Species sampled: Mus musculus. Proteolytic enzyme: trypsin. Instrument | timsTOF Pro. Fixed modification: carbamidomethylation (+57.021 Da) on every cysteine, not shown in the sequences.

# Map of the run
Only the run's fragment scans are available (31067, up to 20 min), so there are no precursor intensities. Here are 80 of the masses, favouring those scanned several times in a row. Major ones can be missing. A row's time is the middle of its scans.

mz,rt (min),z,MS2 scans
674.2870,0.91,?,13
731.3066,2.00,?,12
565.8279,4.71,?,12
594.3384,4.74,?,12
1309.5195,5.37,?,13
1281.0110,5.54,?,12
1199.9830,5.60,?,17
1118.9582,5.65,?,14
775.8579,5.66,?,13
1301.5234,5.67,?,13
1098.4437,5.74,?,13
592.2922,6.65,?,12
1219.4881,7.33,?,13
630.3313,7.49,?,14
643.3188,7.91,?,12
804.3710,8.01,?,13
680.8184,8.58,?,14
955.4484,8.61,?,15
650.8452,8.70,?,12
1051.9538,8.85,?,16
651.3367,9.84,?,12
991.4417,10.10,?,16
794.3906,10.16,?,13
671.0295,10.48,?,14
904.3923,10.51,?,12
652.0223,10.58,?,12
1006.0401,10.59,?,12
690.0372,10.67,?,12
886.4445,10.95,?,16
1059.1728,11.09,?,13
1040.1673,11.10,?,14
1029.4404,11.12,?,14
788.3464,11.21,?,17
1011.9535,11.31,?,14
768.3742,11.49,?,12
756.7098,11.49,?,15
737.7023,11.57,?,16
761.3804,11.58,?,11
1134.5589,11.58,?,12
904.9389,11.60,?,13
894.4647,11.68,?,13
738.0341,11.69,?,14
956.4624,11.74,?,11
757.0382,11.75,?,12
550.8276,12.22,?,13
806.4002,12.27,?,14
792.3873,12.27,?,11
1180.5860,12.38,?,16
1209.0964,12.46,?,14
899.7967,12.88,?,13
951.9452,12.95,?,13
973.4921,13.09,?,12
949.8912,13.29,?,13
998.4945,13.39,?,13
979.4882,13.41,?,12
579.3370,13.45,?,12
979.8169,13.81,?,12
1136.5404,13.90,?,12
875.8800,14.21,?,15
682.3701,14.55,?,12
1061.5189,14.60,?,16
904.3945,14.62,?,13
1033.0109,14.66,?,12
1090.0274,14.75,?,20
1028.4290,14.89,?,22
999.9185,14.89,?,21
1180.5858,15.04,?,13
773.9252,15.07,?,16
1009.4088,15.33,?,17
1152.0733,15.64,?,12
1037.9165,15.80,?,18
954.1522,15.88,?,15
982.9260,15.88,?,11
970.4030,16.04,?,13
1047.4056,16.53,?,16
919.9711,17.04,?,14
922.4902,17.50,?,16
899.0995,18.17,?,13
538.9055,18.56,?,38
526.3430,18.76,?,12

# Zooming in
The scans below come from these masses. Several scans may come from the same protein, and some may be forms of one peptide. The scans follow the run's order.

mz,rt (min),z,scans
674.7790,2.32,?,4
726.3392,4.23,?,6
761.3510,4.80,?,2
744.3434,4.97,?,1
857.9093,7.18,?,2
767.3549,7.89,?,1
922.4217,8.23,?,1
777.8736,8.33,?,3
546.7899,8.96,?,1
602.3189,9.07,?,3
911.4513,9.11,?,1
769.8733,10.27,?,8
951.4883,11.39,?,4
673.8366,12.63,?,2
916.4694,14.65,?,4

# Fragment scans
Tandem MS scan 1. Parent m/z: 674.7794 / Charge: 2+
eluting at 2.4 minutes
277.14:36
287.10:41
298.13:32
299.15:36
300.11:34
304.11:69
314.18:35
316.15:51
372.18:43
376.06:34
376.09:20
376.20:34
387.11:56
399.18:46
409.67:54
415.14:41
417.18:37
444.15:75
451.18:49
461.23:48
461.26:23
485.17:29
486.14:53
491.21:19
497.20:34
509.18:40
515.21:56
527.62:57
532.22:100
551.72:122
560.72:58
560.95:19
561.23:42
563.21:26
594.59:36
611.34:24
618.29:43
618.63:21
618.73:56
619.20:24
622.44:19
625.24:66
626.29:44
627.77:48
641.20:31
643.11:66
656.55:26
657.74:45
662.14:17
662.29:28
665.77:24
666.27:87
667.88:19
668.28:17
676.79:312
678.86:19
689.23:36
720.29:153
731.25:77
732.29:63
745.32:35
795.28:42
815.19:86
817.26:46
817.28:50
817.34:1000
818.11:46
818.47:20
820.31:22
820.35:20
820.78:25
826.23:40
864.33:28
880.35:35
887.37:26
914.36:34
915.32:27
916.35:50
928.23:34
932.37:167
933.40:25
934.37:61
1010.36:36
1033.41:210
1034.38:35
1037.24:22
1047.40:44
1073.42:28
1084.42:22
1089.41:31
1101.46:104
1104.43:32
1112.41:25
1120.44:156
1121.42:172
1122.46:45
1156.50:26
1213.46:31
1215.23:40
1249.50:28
Ion assignments:
* 298.13 = b3-H2O
* 316.15 = b3
* 376.20 = y3
* 399.18 = b4-H2O
* 491.21 = y4
* 532.22 = b5
* 551.72 = y10-H2O++
* 560.72 = y10++
* 625.24 = y11++
* 665.77 = p-H2O++
* 666.27 = p-NH3++
* 720.29 = y6
* 817.34 = y7
* 914.36 = y8-H2O
* 915.32 = y8-NH3
* 932.37 = y8
* 1033.41 = y9
* 1120.44 = y10
* 1249.50 = y11
Proposed sequence: VESTDPNDDSNR
Est. probability: 99%
Could also be: none close

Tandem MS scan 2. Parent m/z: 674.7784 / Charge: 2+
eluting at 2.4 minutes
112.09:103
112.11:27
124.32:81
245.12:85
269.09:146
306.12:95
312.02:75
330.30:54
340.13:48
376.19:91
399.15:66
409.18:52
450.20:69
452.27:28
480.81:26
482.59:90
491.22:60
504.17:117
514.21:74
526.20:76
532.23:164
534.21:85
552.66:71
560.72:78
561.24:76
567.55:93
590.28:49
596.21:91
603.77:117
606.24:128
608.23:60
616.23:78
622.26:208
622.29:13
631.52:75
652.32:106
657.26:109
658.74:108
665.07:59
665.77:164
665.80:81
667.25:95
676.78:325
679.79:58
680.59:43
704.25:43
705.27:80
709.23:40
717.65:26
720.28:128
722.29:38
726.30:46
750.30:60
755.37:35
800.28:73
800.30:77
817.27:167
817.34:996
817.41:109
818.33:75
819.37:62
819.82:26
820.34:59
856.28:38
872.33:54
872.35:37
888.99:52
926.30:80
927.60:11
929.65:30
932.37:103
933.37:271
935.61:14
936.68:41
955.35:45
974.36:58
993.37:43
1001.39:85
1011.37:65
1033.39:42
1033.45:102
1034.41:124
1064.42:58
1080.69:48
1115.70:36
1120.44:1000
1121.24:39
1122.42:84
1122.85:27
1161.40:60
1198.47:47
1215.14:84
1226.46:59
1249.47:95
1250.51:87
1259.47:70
The same precursor as scan 1 and at about the same time. Recurring here: that scan's y4, y6, y7, y8, y9, y10, y10++ and y11.
Ion assignments:
* 376.19 = y3
* 409.18 = y7++
* 491.22 = y4
* 514.21 = b5-H2O
* 532.23 = b5
* 560.72 = y10++
* 606.24 = y5
* 616.23 = y11-H2O++
* 665.77 = p-H2O++
* 720.28 = y6
* 726.30 = b7-NH3
* 800.30 = y7-NH3
* 817.34 = y7
* 932.37 = y8
* 955.35 = b9-H2O
* 1033.39 = y9
* 1120.44 = y10
* 1249.47 = y11
Proposed sequence: VESTDPNDDSNR
Est. probability: 99%
Could also be: none close

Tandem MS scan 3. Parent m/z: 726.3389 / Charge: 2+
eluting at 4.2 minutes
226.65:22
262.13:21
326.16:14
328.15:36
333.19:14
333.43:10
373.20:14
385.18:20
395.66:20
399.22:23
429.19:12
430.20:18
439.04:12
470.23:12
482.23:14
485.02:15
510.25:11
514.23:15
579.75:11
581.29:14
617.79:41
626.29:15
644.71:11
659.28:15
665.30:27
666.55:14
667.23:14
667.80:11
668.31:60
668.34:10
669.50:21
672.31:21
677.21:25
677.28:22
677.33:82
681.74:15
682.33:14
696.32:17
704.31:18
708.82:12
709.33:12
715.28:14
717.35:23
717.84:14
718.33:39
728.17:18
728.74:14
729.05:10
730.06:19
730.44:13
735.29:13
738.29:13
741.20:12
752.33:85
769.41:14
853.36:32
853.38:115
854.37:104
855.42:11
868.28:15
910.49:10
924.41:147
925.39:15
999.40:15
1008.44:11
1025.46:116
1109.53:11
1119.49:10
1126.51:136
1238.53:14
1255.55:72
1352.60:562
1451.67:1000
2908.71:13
Ion assignments:
* 328.15 = int(PET)
* 333.19 = y3
* 429.19 = int(PETT)
* 510.25 = b5-H2O
* 581.29 = b6-H2O
* 665.30 = y6
* 667.80 = y13-H2O++
* 682.33 = b7-H2O
* 752.33 = y7
* 853.38 = y8
* 924.41 = y9
* 1008.44 = y10-NH3
* 1025.46 = y10
* 1119.49 = b11
* 1126.51 = y11
* 1238.53 = y12-NH3
* 1255.55 = y12
* 1352.60 = y13
* 1451.67 = p
Proposed sequence: VPETTATSNMSGTR
Est. probability: 99%
Could also be: none close

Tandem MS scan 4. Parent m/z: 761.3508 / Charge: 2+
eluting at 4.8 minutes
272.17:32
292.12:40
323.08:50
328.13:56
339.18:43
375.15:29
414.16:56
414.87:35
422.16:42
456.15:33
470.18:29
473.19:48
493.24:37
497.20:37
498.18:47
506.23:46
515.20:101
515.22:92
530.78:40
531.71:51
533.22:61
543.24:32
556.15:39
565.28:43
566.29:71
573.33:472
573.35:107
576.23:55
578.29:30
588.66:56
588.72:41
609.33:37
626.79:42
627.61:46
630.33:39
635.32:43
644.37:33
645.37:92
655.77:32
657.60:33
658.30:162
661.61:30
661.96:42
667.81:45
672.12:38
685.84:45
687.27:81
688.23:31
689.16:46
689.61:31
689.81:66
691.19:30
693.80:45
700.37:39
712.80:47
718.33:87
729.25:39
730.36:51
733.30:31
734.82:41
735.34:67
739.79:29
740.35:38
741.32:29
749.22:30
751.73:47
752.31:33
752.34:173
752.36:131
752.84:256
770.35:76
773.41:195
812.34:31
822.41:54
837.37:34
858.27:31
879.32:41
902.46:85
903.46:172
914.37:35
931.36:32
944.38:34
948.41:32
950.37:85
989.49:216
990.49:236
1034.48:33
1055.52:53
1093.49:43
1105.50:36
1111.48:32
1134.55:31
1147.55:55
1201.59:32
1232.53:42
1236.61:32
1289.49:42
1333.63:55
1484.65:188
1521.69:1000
Ion assignments:
* 375.15 = b4
* 414.16 = b5-H2O
* 515.20 = b6-H2O
* 533.22 = b6
* 565.28 = y11-H2O++
* 573.33 = y5
* 644.37 = y6
* 658.30 = y13-H2O++
* 752.36 = p-H2O++
* 752.84 = p-NH3++
* 773.41 = y7
* 902.46 = y8
* 931.36 = b10-H2O
* 989.49 = y9
* 990.49 = y9 M+1
* 1147.55 = y11
* 1333.63 = y13
* 1521.69 = p
Proposed sequence: STGEGTSEEAPLSTR
Est. probability: 99%
Could also be: none close

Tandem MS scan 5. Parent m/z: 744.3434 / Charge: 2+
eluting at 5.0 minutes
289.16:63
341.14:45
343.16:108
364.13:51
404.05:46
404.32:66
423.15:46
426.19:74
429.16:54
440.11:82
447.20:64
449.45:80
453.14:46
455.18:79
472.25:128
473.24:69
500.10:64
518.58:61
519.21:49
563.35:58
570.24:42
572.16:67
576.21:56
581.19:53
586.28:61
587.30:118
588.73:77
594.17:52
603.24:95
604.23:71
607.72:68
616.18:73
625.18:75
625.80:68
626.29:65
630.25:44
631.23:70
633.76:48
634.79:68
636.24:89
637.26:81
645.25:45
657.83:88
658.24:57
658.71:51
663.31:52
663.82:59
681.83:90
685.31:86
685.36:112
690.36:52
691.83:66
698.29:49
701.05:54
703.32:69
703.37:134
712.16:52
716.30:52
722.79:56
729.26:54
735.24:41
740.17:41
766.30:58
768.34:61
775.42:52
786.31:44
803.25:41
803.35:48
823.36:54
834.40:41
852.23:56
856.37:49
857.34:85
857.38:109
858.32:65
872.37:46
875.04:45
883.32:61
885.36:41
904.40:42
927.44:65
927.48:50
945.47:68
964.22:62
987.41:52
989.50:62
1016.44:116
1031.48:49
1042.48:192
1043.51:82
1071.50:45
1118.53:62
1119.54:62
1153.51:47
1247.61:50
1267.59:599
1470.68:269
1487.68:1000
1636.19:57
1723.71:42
Ion assignments:
* 472.25 = y4
* 586.28 = y5
* 625.80 = y11-NH3++
* 658.24 = b6-NH3
* 685.36 = y6
* 786.31 = b7-NH3
* 803.35 = b7
* 885.36 = b8-NH3
* 927.48 = y8
* 1016.44 = b9
* 1042.48 = y9
* 1153.51 = y10-NH3
* 1267.59 = y11
* 1487.68 = p
Proposed sequence: YGPQDNQVNPAER
Est. probability: 99%
Could also be: none close

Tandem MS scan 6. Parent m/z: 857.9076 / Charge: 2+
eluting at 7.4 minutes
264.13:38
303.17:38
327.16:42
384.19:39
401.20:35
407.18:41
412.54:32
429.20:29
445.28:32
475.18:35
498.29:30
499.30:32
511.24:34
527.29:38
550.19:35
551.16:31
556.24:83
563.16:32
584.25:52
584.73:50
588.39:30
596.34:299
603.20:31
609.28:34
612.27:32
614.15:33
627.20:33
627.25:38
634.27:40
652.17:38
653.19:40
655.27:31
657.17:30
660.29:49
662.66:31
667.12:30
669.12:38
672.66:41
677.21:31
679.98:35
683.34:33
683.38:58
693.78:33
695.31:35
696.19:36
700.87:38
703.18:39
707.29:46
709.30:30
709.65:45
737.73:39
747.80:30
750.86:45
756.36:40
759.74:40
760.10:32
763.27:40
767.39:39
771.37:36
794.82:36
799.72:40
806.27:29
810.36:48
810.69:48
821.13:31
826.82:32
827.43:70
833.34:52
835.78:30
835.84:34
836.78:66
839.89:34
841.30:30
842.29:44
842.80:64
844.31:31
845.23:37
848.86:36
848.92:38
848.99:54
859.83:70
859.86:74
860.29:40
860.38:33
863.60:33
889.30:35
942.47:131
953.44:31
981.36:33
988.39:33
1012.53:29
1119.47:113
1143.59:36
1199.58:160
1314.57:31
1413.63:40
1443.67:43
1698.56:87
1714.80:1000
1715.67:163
Ion assignments:
* 303.17 = y2
* 401.20 = a4
* 429.20 = b4
* 499.30 = y4
* 596.34 = y5
* 660.29 = b7
* 683.38 = y6
* 827.43 = y8
* 848.92 = p-H2O++
* 942.47 = y9
* 1119.47 = b12
* 1199.58 = y12
Proposed sequence: EEGLSGSIDSGSPPVQR
Est. probability: 99%
Could also be: none close

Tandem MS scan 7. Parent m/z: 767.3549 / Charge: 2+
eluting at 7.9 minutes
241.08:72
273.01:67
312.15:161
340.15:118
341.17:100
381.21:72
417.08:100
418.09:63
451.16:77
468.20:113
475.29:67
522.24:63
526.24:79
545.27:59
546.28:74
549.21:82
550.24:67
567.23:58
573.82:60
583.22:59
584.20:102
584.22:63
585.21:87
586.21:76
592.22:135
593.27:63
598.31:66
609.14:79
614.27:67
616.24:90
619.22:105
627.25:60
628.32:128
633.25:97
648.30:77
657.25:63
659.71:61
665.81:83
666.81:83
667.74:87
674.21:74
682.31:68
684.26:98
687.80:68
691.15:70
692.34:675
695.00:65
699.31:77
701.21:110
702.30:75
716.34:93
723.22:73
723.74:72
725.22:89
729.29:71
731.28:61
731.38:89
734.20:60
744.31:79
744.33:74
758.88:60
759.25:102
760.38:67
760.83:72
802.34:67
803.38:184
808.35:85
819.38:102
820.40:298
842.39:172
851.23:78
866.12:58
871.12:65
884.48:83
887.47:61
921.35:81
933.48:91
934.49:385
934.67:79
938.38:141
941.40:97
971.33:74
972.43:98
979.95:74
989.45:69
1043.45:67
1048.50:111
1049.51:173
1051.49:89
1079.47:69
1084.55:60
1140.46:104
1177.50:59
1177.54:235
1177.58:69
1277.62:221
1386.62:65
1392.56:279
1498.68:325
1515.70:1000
Ion assignments:
* 241.08 = b2-NH3
* 340.15 = b3-NH3
* 468.20 = b4-H2O
* 545.27 = y5
* 583.22 = b5-H2O
* 584.22 = b5-NH3
* 692.34 = y6
* 803.38 = y7-NH3
* 820.40 = y7
* 842.39 = b7
* 933.48 = y8
* 972.43 = b8-NH3
* 989.45 = b8
* 1048.50 = y9
* 1177.54 = y10
Proposed sequence: QEVEDLQFQAGNR
Est. probability: 90%
Could also be: none close

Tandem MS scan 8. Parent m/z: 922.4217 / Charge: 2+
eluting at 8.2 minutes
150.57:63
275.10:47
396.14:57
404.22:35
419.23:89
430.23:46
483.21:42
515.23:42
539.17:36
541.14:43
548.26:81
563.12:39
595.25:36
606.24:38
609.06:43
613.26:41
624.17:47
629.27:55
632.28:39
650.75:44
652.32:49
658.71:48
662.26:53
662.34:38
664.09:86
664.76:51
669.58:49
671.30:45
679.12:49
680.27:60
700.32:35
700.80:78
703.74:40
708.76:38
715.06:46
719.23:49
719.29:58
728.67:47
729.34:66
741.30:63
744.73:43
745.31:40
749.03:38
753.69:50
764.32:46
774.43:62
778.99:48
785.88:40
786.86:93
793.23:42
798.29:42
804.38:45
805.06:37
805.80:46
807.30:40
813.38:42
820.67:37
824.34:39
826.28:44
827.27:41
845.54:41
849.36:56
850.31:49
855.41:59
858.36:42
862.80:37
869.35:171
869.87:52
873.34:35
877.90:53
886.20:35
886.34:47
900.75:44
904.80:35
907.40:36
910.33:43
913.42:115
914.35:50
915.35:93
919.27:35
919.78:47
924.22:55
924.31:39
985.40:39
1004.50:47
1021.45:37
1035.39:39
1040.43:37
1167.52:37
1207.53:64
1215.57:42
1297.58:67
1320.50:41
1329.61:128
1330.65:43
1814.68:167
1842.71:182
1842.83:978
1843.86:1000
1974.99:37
Ion assignments:
* 419.23 = y5
* 548.26 = y6
* 629.27 = b7
* 729.34 = y15++
* 774.43 = y8
* 785.88 = y16++
* 824.34 = b9-NH3
* 913.42 = p-H2O++
* 1215.57 = y12
* 1329.61 = y14
Proposed sequence: SGELQGGPDDNLIEGGGTK
Est. probability: 65%
Could also be: none close

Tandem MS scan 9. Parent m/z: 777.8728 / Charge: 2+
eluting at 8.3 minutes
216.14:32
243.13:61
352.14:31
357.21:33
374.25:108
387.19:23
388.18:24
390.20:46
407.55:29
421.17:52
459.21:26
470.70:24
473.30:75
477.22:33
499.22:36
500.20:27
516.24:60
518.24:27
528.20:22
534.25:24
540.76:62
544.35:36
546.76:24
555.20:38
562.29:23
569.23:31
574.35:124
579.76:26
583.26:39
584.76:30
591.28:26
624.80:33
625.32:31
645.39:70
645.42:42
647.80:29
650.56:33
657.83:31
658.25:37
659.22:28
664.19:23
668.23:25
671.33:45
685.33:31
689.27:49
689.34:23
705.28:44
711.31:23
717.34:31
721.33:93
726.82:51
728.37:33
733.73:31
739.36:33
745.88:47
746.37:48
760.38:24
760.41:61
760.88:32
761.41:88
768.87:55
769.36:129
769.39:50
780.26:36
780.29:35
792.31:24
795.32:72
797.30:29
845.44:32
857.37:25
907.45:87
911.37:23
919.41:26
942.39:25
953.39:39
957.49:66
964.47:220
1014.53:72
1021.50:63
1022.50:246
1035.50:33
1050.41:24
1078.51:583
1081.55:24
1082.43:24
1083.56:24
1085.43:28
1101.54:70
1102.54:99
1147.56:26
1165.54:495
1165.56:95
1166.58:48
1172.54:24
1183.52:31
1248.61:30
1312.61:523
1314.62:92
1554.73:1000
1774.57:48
Ion assignments:
* 243.13 = b2
* 357.21 = y3-NH3
* 374.25 = y3
* 387.19 = int(DATV)
* 390.20 = b3
* 421.17 = int(EFSG)
* 516.24 = b5-H2O
* 534.25 = b5
* 574.35 = y5
* 591.28 = b6
* 645.39 = y6
* 647.80 = y13-H2O++
* 689.34 = y14-CH4SO++
* 721.33 = y14++
* 745.88 = p-CH4SO++
* 760.41 = y7
* 768.87 = p-H2O++
* 769.36 = p-NH3++
* 795.32 = b8
* 907.45 = y8
* 964.47 = y9
* 1021.50 = y10
* 1078.51 = y11
* 1082.43 = b11
* 1101.54 = y12-CH4SO
* 1147.56 = y12-H2O
* 1165.56 = y12
* 1312.61 = y13
* 1554.73 = p
Proposed sequence: LEFSGGGM(+15.99)DATVQVK
Est. probability: 99%
Could also be: none close

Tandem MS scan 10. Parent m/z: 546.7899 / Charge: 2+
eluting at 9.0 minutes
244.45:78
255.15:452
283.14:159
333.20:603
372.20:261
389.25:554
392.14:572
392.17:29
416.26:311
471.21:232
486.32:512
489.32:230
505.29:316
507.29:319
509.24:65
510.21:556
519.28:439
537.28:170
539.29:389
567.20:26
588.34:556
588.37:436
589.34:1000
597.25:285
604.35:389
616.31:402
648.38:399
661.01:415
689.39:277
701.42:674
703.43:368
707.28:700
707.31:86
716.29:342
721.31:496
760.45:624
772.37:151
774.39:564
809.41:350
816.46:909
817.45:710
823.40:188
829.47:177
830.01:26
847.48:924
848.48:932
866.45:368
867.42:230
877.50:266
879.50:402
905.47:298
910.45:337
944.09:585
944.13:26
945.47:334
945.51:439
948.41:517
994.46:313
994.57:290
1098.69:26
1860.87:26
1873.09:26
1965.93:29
Ion assignments:
* 389.25 = y3
* 392.14 = b3
* 588.34 = y5
* 701.42 = y6
* 816.46 = y7
* 945.51 = y8
Proposed sequence: FEDLQATLR
Est. probability: 90%
Could also be: none close

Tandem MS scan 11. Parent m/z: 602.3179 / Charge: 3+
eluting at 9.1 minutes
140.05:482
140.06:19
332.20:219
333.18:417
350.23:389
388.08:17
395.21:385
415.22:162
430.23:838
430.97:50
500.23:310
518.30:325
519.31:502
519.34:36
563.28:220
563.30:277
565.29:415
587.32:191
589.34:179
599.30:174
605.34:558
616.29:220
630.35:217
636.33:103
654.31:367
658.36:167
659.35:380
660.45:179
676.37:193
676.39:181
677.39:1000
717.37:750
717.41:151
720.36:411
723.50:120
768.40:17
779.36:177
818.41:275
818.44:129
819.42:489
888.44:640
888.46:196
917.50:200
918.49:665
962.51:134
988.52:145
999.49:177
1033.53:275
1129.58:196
Ion assignments:
* 332.20 = b3-H2O
* 333.18 = y3
* 430.23 = y4
* 518.30 = b5
* 565.29 = y11++
* 605.34 = b6
* 630.35 = y6
* 658.36 = b7-H2O
* 676.37 = b7
* 717.37 = y7
* 818.44 = y8
* 888.46 = b9
* 917.50 = y9
* 1129.58 = y11
Proposed sequence: HVLPASAPDVTSSLPEGK
Est. probability: 99%
Could also be: none close

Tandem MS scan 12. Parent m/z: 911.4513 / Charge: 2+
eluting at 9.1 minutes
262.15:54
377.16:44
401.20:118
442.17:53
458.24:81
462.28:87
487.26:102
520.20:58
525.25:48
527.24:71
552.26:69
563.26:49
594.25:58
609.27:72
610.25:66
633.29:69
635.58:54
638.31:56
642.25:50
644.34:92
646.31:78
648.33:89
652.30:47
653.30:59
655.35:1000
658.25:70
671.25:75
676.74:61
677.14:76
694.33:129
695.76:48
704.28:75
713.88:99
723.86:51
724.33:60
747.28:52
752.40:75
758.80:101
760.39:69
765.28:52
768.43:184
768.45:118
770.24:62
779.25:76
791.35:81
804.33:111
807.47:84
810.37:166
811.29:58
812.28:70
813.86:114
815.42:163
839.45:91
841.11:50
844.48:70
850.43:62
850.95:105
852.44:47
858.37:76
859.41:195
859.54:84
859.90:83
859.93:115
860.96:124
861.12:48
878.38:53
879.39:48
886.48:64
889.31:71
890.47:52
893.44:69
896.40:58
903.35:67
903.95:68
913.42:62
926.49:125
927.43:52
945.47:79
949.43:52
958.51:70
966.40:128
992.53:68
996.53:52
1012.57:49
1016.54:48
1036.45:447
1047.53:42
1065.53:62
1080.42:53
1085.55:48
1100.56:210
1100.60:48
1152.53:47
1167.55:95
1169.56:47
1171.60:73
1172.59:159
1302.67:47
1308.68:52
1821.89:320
Ion assignments:
* 262.15 = y2
* 487.26 = y4
* 633.29 = b6-H2O
* 655.35 = y6
* 768.43 = y7
* 791.35 = b8-H2O
* 878.38 = b9-H2O
* 896.40 = b9
* 926.49 = y9
* 1036.45 = b11-H2O
* 1100.56 = y11
* 1167.55 = b12
* 1171.60 = y12
* 1821.89 = p
Proposed sequence: ASSYLEASSSALPAPQSR
Est. probability: 90%
Could also be: none close

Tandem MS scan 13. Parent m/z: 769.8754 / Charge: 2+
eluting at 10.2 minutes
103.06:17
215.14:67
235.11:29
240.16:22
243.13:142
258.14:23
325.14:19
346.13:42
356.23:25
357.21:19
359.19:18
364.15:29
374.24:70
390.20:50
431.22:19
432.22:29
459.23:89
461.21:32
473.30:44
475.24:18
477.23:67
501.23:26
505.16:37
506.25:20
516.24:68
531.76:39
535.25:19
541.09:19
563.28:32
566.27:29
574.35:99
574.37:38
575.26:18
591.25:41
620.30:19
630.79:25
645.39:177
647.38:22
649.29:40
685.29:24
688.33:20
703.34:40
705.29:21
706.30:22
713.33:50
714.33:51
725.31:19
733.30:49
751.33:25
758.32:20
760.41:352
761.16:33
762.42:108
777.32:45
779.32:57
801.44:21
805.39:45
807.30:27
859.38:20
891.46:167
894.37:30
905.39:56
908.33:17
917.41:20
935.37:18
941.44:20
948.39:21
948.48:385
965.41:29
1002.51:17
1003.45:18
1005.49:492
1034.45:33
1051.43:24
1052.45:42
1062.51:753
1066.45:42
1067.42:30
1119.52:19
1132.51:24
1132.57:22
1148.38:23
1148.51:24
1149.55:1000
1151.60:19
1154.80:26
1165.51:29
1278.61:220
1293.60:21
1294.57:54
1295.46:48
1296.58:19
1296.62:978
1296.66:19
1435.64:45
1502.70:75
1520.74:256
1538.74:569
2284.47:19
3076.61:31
Relative to scan 9, this peptide measures about 15.99 Da lighter. Recurring here: that scan's b2, b3, y3, y5, y6 and y7. Moved by the same mass: scan 9's b8 to 779.32, b11 to 1066.45, y8 to 891.46, y9 to 948.48, y10 to 1005.49.
Ion assignments:
* 215.14 = a2
* 235.11 = int(FS)
* 243.13 = b2
* 356.23 = y3-H2O
* 357.21 = y3-NH3
* 364.15 = int(EFS)
* 374.24 = y3
* 390.20 = b3
* 459.23 = b4-H2O
* 473.30 = y4
* 477.23 = b4
* 516.24 = b5-H2O
* 531.76 = y11++
* 566.27 = y12-H2O++
* 574.35 = y5
* 645.39 = y6
* 713.33 = y14++
* 760.41 = y7
* 779.32 = b8
* 891.46 = y8
* 894.37 = b9
* 948.48 = y9
* 965.41 = b10
* 1005.49 = y10
* 1062.51 = y11
* 1066.45 = b11
* 1132.51 = y12-NH3
* 1149.55 = y12
* 1165.51 = b12
* 1278.61 = y13-H2O
* 1296.62 = y13
* 1538.74 = p
Proposed sequence: LEFSGGGMDATVQVK
Est. probability: 99%
Could also be: none close

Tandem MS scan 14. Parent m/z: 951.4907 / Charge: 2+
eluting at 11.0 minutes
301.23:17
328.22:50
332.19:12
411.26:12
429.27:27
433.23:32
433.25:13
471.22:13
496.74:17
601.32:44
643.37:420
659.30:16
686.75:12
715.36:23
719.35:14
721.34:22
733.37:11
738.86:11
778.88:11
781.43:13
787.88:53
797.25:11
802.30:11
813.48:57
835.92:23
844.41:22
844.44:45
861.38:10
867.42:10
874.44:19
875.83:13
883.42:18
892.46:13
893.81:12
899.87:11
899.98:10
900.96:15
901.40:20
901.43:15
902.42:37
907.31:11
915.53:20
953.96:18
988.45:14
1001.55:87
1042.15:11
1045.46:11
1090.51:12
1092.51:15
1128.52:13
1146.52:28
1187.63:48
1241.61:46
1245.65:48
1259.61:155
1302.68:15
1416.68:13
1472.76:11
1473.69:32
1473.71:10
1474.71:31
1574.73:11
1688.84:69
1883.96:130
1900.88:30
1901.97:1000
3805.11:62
Ion assignments:
* 328.22 = b3
* 332.19 = y3
* 411.26 = b4-H2O
* 429.27 = b4
* 433.23 = y4
* 601.32 = b6
* 643.37 = y6
* 715.36 = b8
* 778.88 = y17-H2O++
* 787.88 = y17++
* 813.48 = y8
* 835.92 = y18-NH3++
* 844.44 = y18++
* 883.42 = b10-H2O
* 892.46 = y19-NH3++
* 900.96 = y19++
* 901.43 = b10
* 988.45 = b11
* 1001.55 = y10
* 1128.52 = b13-H2O
* 1146.52 = b13
* 1187.63 = y12
* 1241.61 = b14-H2O
* 1259.61 = b14
* 1416.68 = y15
* 1473.71 = y16
* 1574.73 = y17
* 1901.97 = p
Proposed sequence: TLLTGDGGGESTGLPLTQGK
Est. probability: 99%
Could also be: none close

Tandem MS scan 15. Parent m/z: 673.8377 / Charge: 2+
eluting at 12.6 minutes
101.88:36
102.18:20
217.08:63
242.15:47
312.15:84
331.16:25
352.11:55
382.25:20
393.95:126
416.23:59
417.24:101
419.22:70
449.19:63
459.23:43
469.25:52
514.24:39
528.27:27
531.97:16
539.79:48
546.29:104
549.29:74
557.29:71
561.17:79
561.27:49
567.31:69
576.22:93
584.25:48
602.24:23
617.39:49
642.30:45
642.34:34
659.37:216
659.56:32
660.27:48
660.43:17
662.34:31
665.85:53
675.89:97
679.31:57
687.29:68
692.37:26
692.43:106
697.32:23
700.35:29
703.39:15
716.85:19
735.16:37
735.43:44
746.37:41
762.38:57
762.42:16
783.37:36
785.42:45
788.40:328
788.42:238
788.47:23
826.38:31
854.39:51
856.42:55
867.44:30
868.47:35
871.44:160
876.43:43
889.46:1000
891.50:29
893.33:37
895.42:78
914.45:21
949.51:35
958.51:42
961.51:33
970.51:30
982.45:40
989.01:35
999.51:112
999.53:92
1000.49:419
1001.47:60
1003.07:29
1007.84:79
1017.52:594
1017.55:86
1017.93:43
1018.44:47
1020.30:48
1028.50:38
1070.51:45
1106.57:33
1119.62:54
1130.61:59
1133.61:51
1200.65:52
Ion assignments:
* 217.08 = b2
* 242.15 = int(LQ)
* 312.15 = b3-H2O
* 417.24 = y3
* 528.27 = y4-H2O
* 546.29 = y4
* 557.29 = y9-NH3++
* 642.34 = y5-NH3
* 659.37 = y5
* 783.37 = b7-H2O
* 788.42 = y6
* 871.44 = y7-H2O
* 889.46 = y7
* 999.51 = y8-H2O
* 1000.49 = y8-NH3
* 1017.52 = y8
* 1130.61 = y9
Proposed sequence: DTLQTELEELR
Est. probability: 99%
Could also be: none close

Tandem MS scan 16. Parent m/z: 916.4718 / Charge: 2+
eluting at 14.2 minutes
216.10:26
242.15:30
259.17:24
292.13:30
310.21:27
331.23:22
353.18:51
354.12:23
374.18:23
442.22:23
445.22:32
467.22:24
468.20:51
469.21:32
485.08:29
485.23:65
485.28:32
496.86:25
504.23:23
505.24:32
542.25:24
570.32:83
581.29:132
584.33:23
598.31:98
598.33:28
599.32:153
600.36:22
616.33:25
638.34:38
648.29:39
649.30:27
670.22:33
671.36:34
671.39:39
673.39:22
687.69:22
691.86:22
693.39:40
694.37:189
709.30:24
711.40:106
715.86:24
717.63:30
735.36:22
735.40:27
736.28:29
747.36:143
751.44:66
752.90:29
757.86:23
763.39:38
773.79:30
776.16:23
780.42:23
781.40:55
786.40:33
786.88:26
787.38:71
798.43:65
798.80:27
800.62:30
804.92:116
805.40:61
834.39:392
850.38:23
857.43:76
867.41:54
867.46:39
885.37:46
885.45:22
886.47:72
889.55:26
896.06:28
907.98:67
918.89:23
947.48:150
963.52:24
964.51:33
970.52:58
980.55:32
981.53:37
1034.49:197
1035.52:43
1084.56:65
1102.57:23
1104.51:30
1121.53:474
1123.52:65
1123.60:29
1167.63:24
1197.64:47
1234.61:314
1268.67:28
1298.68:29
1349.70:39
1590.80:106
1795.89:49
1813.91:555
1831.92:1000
Ion assignments:
* 242.15 = b2
* 353.18 = b3-NH3
* 467.22 = b4-H2O
* 468.20 = b4-NH3
* 485.23 = b4
* 570.32 = a5
* 581.29 = b5-NH3
* 598.33 = b5
* 648.29 = y5
* 693.39 = b6-H2O
* 694.37 = b6-NH3
* 711.40 = b6
* 747.36 = y6
* 780.42 = b7-H2O
* 781.40 = b7-NH3
* 786.88 = y14-H2O++
* 787.38 = y14-NH3++
* 798.43 = b7
* 834.39 = y7
* 867.46 = b8-H2O
* 885.45 = b8
* 947.48 = y8
* 980.55 = b9-H2O
* 981.53 = b9-NH3
* 1034.49 = y9
* 1104.51 = y10-NH3
* 1121.53 = y10
* 1167.63 = b11-NH3
* 1234.61 = y11
* 1590.80 = y14
* 1831.92 = p
Proposed sequence: QLQDILSSLSVQEESR
Est. probability: 99%
Could also be: none close

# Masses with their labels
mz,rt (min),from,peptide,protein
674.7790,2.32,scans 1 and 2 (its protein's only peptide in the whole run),VESTDPNDDSNR,RIKEN cDNA 4930519G04 gene (Q9CPT7) (rests on one peptide)
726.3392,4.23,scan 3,VPETTATSNMSGTR,Tex101
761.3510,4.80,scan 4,STGEGTSEEAPLSTR,Irgc
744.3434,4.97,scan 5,YGPQDNQVNPAER,Adam6b
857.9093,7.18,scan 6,EEGLSGSIDSGSPPVQR,Adam6b
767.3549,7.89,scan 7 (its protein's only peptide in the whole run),QEVEDLQFQAGNR,Ccdc69 (rests on one peptide)
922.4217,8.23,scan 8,SGELQGGPDDNLIEGGGTK (uncertain),"Exoc4, if the peptide is right"
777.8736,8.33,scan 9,LEFSGGGM(+15.99)DATVQVK,Tex101
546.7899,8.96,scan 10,FEDLQATLR,Adam6b
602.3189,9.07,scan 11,HVLPASAPDVTSSLPEGK,Mprip
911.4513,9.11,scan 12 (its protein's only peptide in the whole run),ASSYLEASSSALPAPQSR,Dock6 (rests on one peptide)
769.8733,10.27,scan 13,LEFSGGGMDATVQVK,Tex101
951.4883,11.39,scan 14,TLLTGDGGGESTGLPLTQGK,Mprip
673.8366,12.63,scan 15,DTLQTELEELR,Ccdc13
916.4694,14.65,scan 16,QLQDILSSLSVQEESR,Ccdc13

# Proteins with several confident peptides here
- Scans 3, 9 and 13: 2 peptides of Testis-expressed protein 101 (Tex101, Q9JMI7). These scans cover residues 126-139 and 170-184 of its 250 residues.
- Scans 5, 6 and 10: 3 peptides of A disintegrin and metallopeptidase domain 6B (Adam6b, Q6IMH7). These scans cover residues 309-321, 678-694 and 737-745 of its 756 residues.
- Scans 11 and 14: 2 peptides of Myosin phosphatase Rho-interacting protein (Mprip, P97434). These scans cover residues 480-497 and 877-896 of its 1024 residues.
- Scans 15 and 16: 2 peptides of Coiled-coil domain-containing protein 13 (Ccdc13, D3YV10). These scans cover residues 336-346 and 393-408 of its 709 residues.